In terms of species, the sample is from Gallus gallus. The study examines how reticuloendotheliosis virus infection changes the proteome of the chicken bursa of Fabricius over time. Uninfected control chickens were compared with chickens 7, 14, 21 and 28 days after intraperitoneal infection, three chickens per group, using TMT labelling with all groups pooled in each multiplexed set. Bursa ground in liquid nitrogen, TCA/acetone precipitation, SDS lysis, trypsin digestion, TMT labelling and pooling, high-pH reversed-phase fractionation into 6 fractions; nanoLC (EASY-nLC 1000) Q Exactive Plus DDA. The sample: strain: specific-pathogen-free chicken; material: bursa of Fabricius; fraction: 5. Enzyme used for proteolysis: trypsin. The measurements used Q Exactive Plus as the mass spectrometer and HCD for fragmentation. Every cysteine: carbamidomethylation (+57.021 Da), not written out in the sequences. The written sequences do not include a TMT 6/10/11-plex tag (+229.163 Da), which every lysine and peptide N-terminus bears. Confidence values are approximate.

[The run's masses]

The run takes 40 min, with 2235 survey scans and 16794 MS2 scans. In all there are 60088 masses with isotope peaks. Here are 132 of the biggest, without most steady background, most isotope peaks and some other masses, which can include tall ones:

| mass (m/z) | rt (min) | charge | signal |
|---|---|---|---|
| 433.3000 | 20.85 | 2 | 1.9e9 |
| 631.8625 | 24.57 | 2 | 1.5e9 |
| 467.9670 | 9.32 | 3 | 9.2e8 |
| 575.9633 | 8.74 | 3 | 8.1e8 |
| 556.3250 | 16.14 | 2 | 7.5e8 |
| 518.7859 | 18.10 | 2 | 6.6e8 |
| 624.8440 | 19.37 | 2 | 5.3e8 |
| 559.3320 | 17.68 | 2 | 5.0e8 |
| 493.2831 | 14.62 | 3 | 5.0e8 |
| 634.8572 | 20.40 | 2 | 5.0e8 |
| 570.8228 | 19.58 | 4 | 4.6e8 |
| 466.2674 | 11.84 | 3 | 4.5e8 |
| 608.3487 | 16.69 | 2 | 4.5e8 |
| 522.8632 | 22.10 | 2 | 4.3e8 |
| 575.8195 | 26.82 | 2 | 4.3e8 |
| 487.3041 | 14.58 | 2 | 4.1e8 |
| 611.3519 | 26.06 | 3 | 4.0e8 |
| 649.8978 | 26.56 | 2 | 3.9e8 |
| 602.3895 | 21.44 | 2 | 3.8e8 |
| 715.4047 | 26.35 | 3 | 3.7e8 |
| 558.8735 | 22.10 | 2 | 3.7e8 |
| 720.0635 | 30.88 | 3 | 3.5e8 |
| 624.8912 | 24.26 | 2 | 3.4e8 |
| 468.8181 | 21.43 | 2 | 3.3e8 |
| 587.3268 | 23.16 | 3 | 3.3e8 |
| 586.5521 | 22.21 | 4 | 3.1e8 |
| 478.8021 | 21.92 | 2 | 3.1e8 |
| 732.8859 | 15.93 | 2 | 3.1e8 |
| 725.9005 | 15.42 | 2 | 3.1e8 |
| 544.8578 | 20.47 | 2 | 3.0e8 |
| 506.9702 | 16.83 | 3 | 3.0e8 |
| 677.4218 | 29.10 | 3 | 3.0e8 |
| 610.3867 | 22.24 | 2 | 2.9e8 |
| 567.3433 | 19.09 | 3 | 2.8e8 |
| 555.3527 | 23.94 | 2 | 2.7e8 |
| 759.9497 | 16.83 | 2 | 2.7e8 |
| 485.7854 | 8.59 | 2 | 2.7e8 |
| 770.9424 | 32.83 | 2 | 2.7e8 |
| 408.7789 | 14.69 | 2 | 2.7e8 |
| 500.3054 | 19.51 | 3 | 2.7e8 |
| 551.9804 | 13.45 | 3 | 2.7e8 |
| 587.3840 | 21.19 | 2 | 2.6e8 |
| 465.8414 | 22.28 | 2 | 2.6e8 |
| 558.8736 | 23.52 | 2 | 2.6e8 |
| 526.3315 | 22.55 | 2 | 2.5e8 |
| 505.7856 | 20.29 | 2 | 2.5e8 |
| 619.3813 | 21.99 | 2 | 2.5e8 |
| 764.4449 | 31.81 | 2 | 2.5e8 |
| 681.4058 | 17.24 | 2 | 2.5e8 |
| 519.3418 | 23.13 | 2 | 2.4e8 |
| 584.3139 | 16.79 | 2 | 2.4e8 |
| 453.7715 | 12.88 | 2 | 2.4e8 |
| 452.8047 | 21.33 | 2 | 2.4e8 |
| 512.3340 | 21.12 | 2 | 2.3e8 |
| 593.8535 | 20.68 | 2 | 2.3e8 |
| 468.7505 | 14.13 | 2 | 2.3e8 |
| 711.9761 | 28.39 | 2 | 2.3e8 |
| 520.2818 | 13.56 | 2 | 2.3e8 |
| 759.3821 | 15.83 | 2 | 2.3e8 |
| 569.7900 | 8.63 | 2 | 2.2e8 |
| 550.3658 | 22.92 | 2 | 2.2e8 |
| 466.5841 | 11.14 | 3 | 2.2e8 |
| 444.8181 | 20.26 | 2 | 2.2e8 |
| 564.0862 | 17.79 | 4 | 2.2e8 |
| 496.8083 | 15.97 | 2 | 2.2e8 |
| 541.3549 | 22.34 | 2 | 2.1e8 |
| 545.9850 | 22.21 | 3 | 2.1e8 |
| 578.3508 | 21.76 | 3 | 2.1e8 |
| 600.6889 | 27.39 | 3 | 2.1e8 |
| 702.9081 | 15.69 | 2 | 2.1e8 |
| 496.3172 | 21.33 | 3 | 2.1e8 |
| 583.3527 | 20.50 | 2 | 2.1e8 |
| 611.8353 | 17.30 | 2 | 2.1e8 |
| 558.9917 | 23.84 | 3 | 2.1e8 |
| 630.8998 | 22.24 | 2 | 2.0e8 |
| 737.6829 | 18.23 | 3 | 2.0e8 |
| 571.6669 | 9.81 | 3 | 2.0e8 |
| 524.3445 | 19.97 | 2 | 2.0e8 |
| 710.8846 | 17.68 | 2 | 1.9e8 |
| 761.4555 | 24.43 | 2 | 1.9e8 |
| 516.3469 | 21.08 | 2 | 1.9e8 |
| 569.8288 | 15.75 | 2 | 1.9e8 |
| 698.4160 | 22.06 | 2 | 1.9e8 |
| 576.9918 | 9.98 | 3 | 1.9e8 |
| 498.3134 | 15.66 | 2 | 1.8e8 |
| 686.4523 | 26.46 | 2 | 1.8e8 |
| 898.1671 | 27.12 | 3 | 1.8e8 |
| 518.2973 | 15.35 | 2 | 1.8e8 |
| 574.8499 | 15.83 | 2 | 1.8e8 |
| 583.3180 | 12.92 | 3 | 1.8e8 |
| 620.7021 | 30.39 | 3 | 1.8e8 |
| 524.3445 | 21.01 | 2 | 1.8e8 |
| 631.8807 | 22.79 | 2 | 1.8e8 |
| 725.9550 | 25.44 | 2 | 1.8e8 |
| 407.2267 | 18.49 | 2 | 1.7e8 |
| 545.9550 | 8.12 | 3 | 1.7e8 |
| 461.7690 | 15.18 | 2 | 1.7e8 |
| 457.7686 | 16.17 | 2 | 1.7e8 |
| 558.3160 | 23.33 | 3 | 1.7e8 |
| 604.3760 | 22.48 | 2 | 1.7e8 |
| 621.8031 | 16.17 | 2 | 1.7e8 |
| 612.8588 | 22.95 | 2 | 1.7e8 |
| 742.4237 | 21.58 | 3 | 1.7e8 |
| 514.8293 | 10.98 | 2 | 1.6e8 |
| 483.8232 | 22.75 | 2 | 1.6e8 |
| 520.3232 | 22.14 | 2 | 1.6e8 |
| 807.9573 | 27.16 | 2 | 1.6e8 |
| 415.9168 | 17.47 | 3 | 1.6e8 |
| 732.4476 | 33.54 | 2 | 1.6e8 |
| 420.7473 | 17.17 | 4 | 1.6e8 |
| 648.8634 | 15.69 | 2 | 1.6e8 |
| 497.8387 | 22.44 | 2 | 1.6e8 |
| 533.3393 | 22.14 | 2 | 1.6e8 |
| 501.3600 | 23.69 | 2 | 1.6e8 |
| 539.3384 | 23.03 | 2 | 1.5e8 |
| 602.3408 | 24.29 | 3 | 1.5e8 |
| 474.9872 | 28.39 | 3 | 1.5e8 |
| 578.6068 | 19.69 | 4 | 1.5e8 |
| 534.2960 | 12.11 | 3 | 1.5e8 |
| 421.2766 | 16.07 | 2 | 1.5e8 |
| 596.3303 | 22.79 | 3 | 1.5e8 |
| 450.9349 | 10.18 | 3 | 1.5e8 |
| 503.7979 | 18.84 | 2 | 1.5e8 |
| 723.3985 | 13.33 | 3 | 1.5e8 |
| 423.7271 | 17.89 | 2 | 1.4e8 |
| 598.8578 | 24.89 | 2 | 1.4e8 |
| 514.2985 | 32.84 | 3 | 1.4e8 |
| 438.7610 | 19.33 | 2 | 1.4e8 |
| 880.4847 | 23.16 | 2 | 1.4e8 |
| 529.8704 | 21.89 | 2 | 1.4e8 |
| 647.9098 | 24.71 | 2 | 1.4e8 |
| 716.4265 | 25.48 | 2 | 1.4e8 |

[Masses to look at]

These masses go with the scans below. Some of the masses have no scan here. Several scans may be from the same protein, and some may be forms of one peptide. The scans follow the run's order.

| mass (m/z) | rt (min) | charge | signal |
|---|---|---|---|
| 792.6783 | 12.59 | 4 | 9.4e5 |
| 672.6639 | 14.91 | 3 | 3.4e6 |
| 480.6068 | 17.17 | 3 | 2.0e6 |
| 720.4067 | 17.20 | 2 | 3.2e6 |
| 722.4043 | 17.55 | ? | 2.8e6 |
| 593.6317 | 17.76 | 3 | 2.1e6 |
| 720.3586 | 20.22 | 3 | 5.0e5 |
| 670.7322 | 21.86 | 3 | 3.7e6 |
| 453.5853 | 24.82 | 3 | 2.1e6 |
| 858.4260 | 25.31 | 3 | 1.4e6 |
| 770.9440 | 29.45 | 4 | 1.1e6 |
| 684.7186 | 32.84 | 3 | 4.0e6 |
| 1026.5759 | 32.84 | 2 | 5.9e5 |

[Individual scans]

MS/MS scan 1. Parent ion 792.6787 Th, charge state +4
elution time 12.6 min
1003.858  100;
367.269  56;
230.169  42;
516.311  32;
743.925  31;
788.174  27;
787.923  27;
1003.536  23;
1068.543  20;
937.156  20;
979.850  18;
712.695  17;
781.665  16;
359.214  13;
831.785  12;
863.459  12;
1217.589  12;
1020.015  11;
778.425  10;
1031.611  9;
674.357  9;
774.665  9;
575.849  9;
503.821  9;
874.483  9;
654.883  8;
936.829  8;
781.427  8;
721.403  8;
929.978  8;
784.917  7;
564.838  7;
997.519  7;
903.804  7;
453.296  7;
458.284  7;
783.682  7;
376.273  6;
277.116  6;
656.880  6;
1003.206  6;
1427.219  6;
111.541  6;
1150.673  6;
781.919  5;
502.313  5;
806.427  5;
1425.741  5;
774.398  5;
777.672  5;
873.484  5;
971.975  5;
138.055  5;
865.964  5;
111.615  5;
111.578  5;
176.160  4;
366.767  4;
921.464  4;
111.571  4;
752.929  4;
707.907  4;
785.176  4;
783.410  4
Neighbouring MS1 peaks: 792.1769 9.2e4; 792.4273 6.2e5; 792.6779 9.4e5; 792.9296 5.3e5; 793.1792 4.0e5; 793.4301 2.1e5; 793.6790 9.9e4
Assignments: 230.169 (whole tag) | 359.214 (b1) | 367.269 (y2²⁺) | 376.273 (y1) | 453.296 (y4²⁺) | 458.284 (b2) | 503.821 (y5²⁺) | 516.311 (b5²⁺) | 564.838 (b6²⁺) | 575.849 (y7²⁺) | 654.883 (y9²⁺) | 656.880 (b8²⁺) | 674.357 (b4) | 712.695 (y17³⁺) | 721.403 (b9²⁺) | 778.425 (b10²⁺) | 787.923 (precursor-H2O⁴⁺) | 788.174 (precursor-NH3⁴⁺) | 806.427 (y12²⁺) | 831.785 (y18³⁺) | 863.459 (y13²⁺) | 903.804 (y20³⁺) | 921.464 (b13-NH3²⁺) | 929.978 (b13²⁺) | 936.829 (y21³⁺) | 937.156 (y21³⁺ M+1) | 1020.015 (y16²⁺) | 1031.611 (b5) | 1068.543 (y17²⁺) | 1150.673 (y7) | 1217.589 (b20²⁺)
First choice: EVSEKPPSENSSEGTGSTGDKK via the M+1 peak [99%]
Protein: Elongation factor-like GTPase 1 (EFL1, F1NZK8)

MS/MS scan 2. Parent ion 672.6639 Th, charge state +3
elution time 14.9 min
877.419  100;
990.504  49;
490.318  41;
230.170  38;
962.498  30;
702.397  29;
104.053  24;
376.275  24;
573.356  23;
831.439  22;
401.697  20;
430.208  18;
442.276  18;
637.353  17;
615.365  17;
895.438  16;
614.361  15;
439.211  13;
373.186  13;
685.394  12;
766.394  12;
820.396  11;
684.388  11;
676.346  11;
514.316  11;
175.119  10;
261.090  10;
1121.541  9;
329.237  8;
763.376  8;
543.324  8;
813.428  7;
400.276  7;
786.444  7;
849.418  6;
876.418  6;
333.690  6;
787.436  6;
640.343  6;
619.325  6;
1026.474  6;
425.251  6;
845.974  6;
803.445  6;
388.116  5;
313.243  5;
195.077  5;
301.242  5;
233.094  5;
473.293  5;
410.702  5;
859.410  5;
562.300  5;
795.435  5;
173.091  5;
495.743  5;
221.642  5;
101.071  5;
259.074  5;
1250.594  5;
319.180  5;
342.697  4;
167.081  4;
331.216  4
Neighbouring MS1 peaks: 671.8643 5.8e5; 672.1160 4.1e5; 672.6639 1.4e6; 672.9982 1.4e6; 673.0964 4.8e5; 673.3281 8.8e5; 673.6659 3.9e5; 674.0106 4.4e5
Assignments: 104.053 (imm. M) | 230.170 (whole tag) | 233.094 (int(ME-CO)) | 261.090 (int(ME)) | 319.180 (y3²⁺) | 331.216 (b1) | 376.275 (y1) | 473.293 (y2-NH3) | 490.318 (y2) | 562.300 (b4) | 573.356 (y3-CH4SO) | 619.325 (b5) | 637.353 (y3) | 676.346 (b6) | 702.397 (y4-CH4SO) | 763.376 (b7) | 766.394 (y4) | 820.396 (b8) | 831.439 (y5-CH4SO) | 849.418 (a9) | 859.410 (b9-H2O) | 877.419 (b9) | 895.438 (y5) | 990.504 (b10) | 1026.474 (y6) | 1121.541 (b11) | 1250.594 (b12)
First choice: TSSGGGSGGLMEEM[Oxidation]NK [99%]
Protein: Ena/VASP-like protein (EVL, A0A8V0Z381)

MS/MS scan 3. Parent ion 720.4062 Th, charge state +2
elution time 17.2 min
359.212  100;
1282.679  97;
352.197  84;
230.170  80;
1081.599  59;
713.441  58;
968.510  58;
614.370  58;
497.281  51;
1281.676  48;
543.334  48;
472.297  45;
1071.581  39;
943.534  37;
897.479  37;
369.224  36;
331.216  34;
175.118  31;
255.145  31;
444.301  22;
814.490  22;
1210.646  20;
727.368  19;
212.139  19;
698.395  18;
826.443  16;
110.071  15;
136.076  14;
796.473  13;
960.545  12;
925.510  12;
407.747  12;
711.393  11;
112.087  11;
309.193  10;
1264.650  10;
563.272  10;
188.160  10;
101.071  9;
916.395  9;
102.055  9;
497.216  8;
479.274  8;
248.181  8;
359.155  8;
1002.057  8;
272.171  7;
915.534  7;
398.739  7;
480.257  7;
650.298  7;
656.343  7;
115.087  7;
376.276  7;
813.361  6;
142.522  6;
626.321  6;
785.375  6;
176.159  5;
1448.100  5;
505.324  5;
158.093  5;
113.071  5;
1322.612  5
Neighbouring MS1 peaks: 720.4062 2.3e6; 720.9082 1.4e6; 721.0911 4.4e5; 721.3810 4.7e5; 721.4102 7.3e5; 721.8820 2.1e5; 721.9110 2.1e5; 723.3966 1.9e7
Assignments: 101.071 (imm. Q) | 102.055 (imm. E) | 112.087 (imm. R-NH3) | 158.093 (y1-NH3) | 175.118 (y1) | 230.170 (whole tag) | 255.145 (y2-NH3) | 272.171 (y2) | 331.216 (a1) | 352.197 (y3-NH3) | 359.155 (int(TEQ)) | 359.212 (b1) | 369.224 (y3) | 444.301 (a2) | 472.297 (b2) | 479.274 (y4-H2O) | 480.257 (y4-NH3) | 497.281 (y4) | 543.334 (b3) | 614.370 (b4) | 626.321 (y5) | 711.393 (precursor-H2O²⁺) | 713.441 (b5) | 727.368 (y6) | 796.473 (b6-H2O) | 814.490 (b6) | 826.443 (y7) | 897.479 (y8) | 915.534 (a7) | 925.510 (b7-H2O) | 943.534 (b7) | 968.510 (y9) | 1071.581 (b8) | 1081.599 (y10)
First choice: EIAAVTEQPPR [99%]
Protein: Small ribosomal subunit protein mS31 (MRPS31, A0A8V0XHK5)

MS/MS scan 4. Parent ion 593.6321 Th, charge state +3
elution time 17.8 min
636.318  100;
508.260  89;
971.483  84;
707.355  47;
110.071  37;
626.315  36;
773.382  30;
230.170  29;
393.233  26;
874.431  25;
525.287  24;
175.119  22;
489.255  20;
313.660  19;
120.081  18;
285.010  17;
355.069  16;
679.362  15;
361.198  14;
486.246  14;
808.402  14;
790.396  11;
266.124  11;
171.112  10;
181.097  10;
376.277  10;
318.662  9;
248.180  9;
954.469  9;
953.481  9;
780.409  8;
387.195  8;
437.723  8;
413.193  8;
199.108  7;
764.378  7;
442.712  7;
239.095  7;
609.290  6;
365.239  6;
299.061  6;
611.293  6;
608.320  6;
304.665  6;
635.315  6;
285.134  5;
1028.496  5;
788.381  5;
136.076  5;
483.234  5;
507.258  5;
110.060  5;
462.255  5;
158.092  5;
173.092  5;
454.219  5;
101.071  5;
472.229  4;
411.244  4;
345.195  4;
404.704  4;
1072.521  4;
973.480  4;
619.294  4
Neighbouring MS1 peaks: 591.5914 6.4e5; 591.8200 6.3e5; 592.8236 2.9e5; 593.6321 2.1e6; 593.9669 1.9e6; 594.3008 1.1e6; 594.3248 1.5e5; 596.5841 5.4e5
Assignments: 101.071 (imm. Q) | 110.071 (imm. H) | 120.081 (imm. F) | 136.076 (imm. Y) | 158.092 (y1-NH3) | 171.112 (int(TP-CO)) | 173.092 (int(AT)) | 175.119 (y1) | 181.097 (int(TP-H2O)) | 199.108 (int(TP)) | 230.170 (whole tag) | 266.124 (int(HQ)) | 285.134 (int(FH)) | 313.660 (y4²⁺) | 361.198 (y2) | 365.239 (a1) | 387.195 (y5²⁺) | 393.233 (b1) | 413.193 (int(FHQ)) | 437.723 (y6²⁺) | 472.229 (y3-NH3) | 483.234 (int(PTFH)) | 486.246 (y7²⁺) | 489.255 (y3) | 508.260 (b2) | 608.320 (a3) | 609.290 (y4-NH3) | 611.293 (int(PTFHQ)) | 619.294 (b3-NH3) | 626.315 (y4) | 636.318 (b3) | 679.362 (a4) | 707.355 (b4) | 773.382 (y5) | 780.409 (a5) | 790.396 (b5-H2O) | 808.402 (b5) | 874.431 (y6) | 953.481 (y7-H2O) | 971.483 (y7) | 1072.521 (y8)
First choice: YN[Deamidated]QATPTFHQWR [99%]
Protein: Ena/VASP-like protein (EVL, A0A8V0Z381)

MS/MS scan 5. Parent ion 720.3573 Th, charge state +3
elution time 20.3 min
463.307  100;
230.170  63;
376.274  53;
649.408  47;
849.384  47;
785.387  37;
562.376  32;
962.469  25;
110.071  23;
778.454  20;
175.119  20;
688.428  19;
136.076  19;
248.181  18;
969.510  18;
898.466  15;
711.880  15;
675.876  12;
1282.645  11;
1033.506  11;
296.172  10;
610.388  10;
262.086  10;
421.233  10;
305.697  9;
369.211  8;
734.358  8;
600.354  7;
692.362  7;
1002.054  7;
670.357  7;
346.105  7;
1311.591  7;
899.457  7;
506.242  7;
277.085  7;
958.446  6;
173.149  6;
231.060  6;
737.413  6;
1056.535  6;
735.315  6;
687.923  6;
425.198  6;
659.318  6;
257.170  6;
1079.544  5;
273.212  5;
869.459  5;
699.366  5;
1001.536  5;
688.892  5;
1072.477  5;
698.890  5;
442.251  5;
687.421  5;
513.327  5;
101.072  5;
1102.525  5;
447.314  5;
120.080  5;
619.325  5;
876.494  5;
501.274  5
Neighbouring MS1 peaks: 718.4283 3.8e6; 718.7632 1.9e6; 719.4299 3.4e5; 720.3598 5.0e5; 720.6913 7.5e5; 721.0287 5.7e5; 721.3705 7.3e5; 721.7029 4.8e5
Assignments: 230.170 (whole tag) | 231.060 (int(DD)) | 262.086 (int(NM[Oxidation])) | 277.085 (int(M[Oxidation]E)) | 376.274 (y1) | 442.251 (b2-CH4SO) | 463.307 (y2) | 506.242 (b2) | 562.376 (y3) | 619.325 (b3) | 649.408 (y4) | 670.357 (b4-CH4SO) | 734.358 (b4) | 778.454 (y5) | 785.387 (b5-CH4SO) | 849.384 (b5) | 898.466 (b6-CH4SO) | 962.469 (b6) | 969.510 (b7-CH4SO) | 1033.506 (b7) | 1056.535 (b8-CH4SO) | 1102.525 (b8-H2O)
First choice: M[Oxidation]EIDDLASNM[Oxidation]ESVSK [99%]
Protein: Myosin-1B (MYH1B, P02565) (or a close relative)

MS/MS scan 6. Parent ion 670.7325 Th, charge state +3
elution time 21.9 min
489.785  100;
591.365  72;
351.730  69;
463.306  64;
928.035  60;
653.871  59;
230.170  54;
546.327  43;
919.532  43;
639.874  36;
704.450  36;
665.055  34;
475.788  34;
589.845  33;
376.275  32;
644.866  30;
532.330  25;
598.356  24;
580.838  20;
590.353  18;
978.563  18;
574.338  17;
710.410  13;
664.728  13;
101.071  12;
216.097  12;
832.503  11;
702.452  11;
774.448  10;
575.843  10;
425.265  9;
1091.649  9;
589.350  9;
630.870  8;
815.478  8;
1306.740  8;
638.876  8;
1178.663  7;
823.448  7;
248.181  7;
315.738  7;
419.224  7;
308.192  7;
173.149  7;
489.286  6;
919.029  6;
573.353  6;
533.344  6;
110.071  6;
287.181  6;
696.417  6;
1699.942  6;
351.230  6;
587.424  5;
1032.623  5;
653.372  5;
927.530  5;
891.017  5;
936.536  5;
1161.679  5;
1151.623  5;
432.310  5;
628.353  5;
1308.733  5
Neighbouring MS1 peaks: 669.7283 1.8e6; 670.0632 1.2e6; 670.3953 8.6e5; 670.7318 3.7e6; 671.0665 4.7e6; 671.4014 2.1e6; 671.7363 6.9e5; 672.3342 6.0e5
Assignments: 101.071 (imm. Q) | 216.097 (int(SQ)) | 230.170 (whole tag) | 287.181 (y3-H2O²⁺) | 351.730 (b2²⁺) | 376.275 (y1) | 425.265 (b3²⁺) | 463.306 (y2) | 489.785 (b4²⁺) | 546.327 (b5²⁺) | 573.353 (y3-H2O) | 574.338 (y3-NH3) | 580.838 (b6-H2O²⁺) | 587.424 (b1) | 589.845 (b6²⁺) | 591.365 (y3) | 644.866 (b7-H2O²⁺) | 653.871 (b7²⁺) | 664.728 (precursor-H2O³⁺) | 665.055 (precursor-NH3³⁺) | 702.452 (b2) | 704.450 (y4) | 710.410 (b8²⁺) | 774.448 (b9²⁺) | 815.478 (y5-NH3) | 832.503 (y5) | 919.532 (y6) | 978.563 (b4) | 1032.623 (y7) | 1091.649 (b5) | 1306.740 (b7) | 1308.733 (y9)
First choice: KDFEISQIQSK [99%]
Protein: Myosin-1B (MYH1B, P02565) (or a close relative)

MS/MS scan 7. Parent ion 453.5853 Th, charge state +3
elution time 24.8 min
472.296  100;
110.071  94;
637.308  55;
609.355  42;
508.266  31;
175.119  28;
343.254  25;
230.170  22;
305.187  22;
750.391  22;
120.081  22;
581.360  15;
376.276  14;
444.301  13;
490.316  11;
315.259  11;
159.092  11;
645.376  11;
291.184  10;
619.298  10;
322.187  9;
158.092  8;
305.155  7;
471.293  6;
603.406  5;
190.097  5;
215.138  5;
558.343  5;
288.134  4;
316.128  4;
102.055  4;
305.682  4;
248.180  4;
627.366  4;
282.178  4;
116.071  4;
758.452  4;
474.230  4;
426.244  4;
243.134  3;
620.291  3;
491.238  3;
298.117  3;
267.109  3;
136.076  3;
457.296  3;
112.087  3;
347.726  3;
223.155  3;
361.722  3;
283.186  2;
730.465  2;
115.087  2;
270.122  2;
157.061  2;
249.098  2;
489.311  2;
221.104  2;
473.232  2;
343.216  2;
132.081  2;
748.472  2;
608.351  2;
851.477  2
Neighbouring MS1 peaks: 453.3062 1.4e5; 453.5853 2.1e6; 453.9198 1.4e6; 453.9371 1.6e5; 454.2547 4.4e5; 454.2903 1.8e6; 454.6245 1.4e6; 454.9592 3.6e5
Assignments: 102.055 (imm. E) | 110.071 (imm. H) | 112.087 (imm. R-NH3) | 120.081 (imm. F) | 158.092 (y1-NH3) | 159.092 (imm. W) | 175.119 (y1) | 215.138 (int(IE-CO)) | 230.170 (whole tag) | 243.134 (int(IE)) | 249.098 (int(EH-H2O)) | 267.109 (int(EH)) | 288.134 (int(EW-CO)) | 298.117 (int(EW-H2O)) | 315.259 (a1) | 316.128 (int(EW)) | 322.187 (y2) | 343.254 (b1) | 361.722 (b4²⁺) | 426.244 (b5²⁺) | 444.301 (a2) | 472.296 (b2) | 491.238 (y3-NH3) | 508.266 (y3) | 581.360 (a3) | 609.355 (b3) | 619.298 (y4-H2O) | 637.308 (y4) | 750.391 (y5) | 851.477 (b5)
First choice: IEHIEWFR [99%]
Protein: Small ribosomal subunit protein mS31 (MRPS31, A0A8V0XHK5)

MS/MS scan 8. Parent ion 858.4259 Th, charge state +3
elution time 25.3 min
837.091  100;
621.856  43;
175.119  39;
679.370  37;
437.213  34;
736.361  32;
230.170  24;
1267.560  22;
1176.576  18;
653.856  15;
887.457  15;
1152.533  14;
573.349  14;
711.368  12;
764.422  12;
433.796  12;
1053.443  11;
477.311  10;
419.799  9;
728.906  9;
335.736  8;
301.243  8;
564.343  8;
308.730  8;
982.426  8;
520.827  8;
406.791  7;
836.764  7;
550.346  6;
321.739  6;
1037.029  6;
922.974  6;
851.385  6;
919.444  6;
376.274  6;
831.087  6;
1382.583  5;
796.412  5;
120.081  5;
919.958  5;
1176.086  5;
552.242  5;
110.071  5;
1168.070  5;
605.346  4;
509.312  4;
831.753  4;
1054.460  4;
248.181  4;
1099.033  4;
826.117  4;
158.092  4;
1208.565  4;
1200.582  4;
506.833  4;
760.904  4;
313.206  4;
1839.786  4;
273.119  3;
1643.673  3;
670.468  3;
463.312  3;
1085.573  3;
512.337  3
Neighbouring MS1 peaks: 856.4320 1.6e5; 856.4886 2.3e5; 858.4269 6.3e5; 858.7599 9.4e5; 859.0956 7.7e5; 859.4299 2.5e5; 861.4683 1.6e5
Assignments: 120.081 (imm. F) | 158.092 (y1-NH3) | 175.119 (y1) | 230.170 (whole tag) | 273.119 (y2-NH3) | 437.213 (y3) | 509.312 (b5²⁺) | 552.242 (y4) | 653.856 (b8²⁺) | 711.368 (b9²⁺) | 736.361 (y6) | 760.904 (b10²⁺) | 837.091 (precursor-CH4SO³⁺) | 851.385 (y7) | 982.426 (y8) | 1099.033 (y18²⁺) | 1152.533 (y10) | 1267.560 (y11) | 1382.583 (y12) | 1643.673 (y15) | 1839.786 (y17)
First choice: M[Oxidation]KPVSSSN[Deamidated]DVAMDALDFDR [99%]
Protein: Ena/VASP-like protein (EVL, A0A8V0Z381)

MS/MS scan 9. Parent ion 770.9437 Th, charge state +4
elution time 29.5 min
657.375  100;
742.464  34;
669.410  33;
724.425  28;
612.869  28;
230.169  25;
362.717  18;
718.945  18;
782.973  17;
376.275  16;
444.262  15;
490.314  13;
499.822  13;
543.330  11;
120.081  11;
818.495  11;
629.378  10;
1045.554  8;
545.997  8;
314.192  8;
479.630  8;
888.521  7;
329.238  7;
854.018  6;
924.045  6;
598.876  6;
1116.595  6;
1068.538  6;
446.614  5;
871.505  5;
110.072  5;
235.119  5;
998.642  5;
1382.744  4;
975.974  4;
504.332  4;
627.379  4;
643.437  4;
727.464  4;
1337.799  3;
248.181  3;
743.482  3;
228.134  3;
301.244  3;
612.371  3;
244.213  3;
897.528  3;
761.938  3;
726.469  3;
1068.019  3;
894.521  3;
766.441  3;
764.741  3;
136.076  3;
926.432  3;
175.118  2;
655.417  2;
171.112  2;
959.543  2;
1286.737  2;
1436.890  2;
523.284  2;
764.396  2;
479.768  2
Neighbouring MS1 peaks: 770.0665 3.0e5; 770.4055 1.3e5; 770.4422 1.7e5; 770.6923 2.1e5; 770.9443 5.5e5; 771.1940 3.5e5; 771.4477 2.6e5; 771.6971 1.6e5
Assignments: 110.072 (imm. H) | 120.081 (imm. F) | 171.112 (int(AV)) | 228.134 (int(LN)) | 230.169 (whole tag) | 235.119 (int(PH)) | 314.192 (y3²⁺) | 362.717 (y4²⁺) | 376.275 (y1) | 479.768 (y6²⁺) | 490.314 (y2) | 499.822 (b5²⁺) | 523.284 (y7²⁺) | 612.869 (b7²⁺) | 627.379 (y3) | 669.410 (b8²⁺) | 718.945 (b9²⁺) | 724.425 (y4) | 766.441 (precursor-NH3⁴⁺) | 782.973 (b10²⁺) | 818.495 (b11²⁺) | 854.018 (b12²⁺) | 871.505 (y5) | 888.521 (b13-H2O²⁺) | 897.528 (b13²⁺) | 924.045 (b14-H2O²⁺) | 998.642 (b5) | 1045.554 (y7) | 1116.595 (y8) | 1337.799 (b8) | 1436.890 (b9)
First choice: SKPLNPELVQAASAVASSFPHNK via the M+1 peak [99%]
Protein: Small ribosomal subunit protein mS31 (MRPS31, A0A8V0XHK5)

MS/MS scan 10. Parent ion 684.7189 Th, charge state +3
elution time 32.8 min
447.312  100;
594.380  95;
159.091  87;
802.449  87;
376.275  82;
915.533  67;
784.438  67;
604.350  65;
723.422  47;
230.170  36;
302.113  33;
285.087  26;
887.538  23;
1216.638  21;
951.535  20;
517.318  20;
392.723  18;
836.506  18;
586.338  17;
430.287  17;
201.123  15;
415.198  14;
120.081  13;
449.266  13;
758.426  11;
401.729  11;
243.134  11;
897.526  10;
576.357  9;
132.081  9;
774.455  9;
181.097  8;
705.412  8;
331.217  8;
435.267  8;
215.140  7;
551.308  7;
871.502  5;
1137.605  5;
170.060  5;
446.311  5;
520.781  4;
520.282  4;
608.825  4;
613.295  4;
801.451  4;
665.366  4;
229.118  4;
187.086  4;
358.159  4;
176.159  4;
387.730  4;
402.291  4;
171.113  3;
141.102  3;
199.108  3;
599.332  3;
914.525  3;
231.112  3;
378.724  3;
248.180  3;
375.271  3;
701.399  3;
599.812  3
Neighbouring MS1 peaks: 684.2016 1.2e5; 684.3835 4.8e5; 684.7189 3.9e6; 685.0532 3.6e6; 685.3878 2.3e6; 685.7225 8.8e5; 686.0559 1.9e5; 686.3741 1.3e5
Assignments: 120.081 (imm. F) | 159.091 (imm. W) | 171.113 (int(PT-CO)) | 181.097 (int(PT-H2O)) | 199.108 (int(PT)) | 201.123 (int(DL-CO)) | 215.140 (int(TI)) | 229.118 (int(DL)) | 230.170 (whole tag) | 243.134 (int(LE)) | 302.113 (int(WD)) | 331.217 (b1) | 358.159 (int(DLE)) | 376.275 (y1) | 402.291 (a2) | 415.198 (int(IWD)) | 430.287 (b2) | 447.312 (y2) | 517.318 (b3) | 576.357 (a4) | 586.338 (b4-H2O) | 594.380 (y3) | 604.350 (b4) | 613.295 (int(PTIWD)) | 701.399 (b5) | 705.412 (y4-H2O) | 723.422 (y4) | 774.455 (a6) | 784.438 (b6-H2O) | 802.449 (b6) | 836.506 (y5) | 887.538 (a7) | 897.526 (b7-H2O) | 915.533 (b7) | 951.535 (y6) | 1137.605 (y7) | 1216.638 (b9)
First choice: TVSSPTIWDLEFAK [99%]
Protein: Small ribosomal subunit protein mS31 (MRPS31, A0A8V0XHK5)

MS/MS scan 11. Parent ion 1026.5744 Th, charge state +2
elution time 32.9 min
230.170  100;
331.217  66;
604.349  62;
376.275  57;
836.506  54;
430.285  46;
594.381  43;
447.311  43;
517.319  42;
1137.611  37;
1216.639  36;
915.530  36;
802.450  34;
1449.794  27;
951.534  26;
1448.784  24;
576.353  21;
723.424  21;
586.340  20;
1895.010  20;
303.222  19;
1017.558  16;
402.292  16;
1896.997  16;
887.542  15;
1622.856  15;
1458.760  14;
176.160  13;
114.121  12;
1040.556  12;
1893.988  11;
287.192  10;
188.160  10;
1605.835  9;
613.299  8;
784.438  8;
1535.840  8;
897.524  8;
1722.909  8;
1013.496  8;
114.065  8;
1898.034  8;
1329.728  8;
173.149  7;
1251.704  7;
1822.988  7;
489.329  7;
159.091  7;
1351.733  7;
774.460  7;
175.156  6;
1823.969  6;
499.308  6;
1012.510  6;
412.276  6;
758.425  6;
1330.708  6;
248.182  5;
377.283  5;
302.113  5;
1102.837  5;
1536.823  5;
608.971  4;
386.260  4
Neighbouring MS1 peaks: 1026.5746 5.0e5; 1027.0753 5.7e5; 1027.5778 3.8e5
The same neutral mass as scan 10, at another charge and at about the same time. The peaks in common include scan 10's b9, y1, y2, y3, y4, y5, y6 and y7.
Assignments: 159.091 (imm. W) | 230.170 (whole tag) | 302.113 (int(WD)) | 303.222 (a1) | 331.217 (b1) | 376.275 (y1) | 402.292 (a2) | 412.276 (b2-H2O) | 430.285 (b2) | 447.311 (y2) | 499.308 (b3-H2O) | 517.319 (b3) | 576.353 (a4) | 586.340 (b4-H2O) | 594.381 (y3) | 604.349 (b4) | 613.299 (int(PTIWD)) | 723.424 (y4) | 784.438 (b6-H2O) | 802.450 (b6) | 836.506 (y5) | 887.542 (a7) | 897.524 (b7-H2O) | 915.530 (b7) | 951.534 (y6) | 1017.558 (precursor-H2O²⁺) | 1137.611 (y7) | 1216.639 (b9) | 1329.728 (b10) | 1351.733 (y9) | 1448.784 (y10) | 1449.794 (y10 M+1) | 1458.760 (b11) | 1535.840 (y11) | 1605.835 (b12) | 1622.856 (y12)
First choice: TVSSPTIWDLEFAK [99%]
Protein: Small ribosomal subunit protein mS31 (MRPS31, A0A8V0XHK5)

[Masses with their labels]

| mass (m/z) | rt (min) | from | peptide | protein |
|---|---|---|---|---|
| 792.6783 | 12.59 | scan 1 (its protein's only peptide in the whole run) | EVSEKPPSENSSEGTGSTGDKK via the M+1 peak | EFL1 (rests on one peptide) |
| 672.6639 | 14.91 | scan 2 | TSSGGGSGGLMEEM[Oxidation]NK | EVL |
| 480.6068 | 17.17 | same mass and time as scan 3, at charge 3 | EIAAVTEQPPR | MRPS31 |
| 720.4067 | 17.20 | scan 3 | EIAAVTEQPPR | MRPS31 |
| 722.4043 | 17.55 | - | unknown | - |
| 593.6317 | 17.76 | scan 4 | YN[Deamidated]QATPTFHQWR | EVL |
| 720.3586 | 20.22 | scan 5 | M[Oxidation]EIDDLASNM[Oxidation]ESVSK | MYH1B (or a close relative) |
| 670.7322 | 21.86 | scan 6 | KDFEISQIQSK | MYH1B (or a close relative) |
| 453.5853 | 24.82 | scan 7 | IEHIEWFR | MRPS31 |
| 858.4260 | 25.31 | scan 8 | M[Oxidation]KPVSSSN[Deamidated]DVAMDALDFDR | EVL |
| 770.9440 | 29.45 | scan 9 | SKPLNPELVQAASAVASSFPHNK via the M+1 peak | MRPS31 |
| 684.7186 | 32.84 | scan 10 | TVSSPTIWDLEFAK | MRPS31 |
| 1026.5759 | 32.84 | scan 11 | TVSSPTIWDLEFAK | MRPS31 |

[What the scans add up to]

- Scans 2, 4 and 8: 3 peptides of Ena/VASP-like protein (EVL, A0A8V0Z381). These scans cover residues 73-84, 259-274 and 366-384 of its 433 residues.
- Scans 3, 7, 9, 10 and 11: 4 peptides of Small ribosomal subunit protein mS31 (MRPS31, A0A8V0XHK5). These scans cover residues 121-143, 245-269 and 343-350 of its 363 residues.
- Scans 5 and 6: 2 peptides of Myosin-1B (MYH1B, P02565). These scans cover residues 1088-1098 and 1231-1245 of its 1940 residues. Each could also come from a close relative.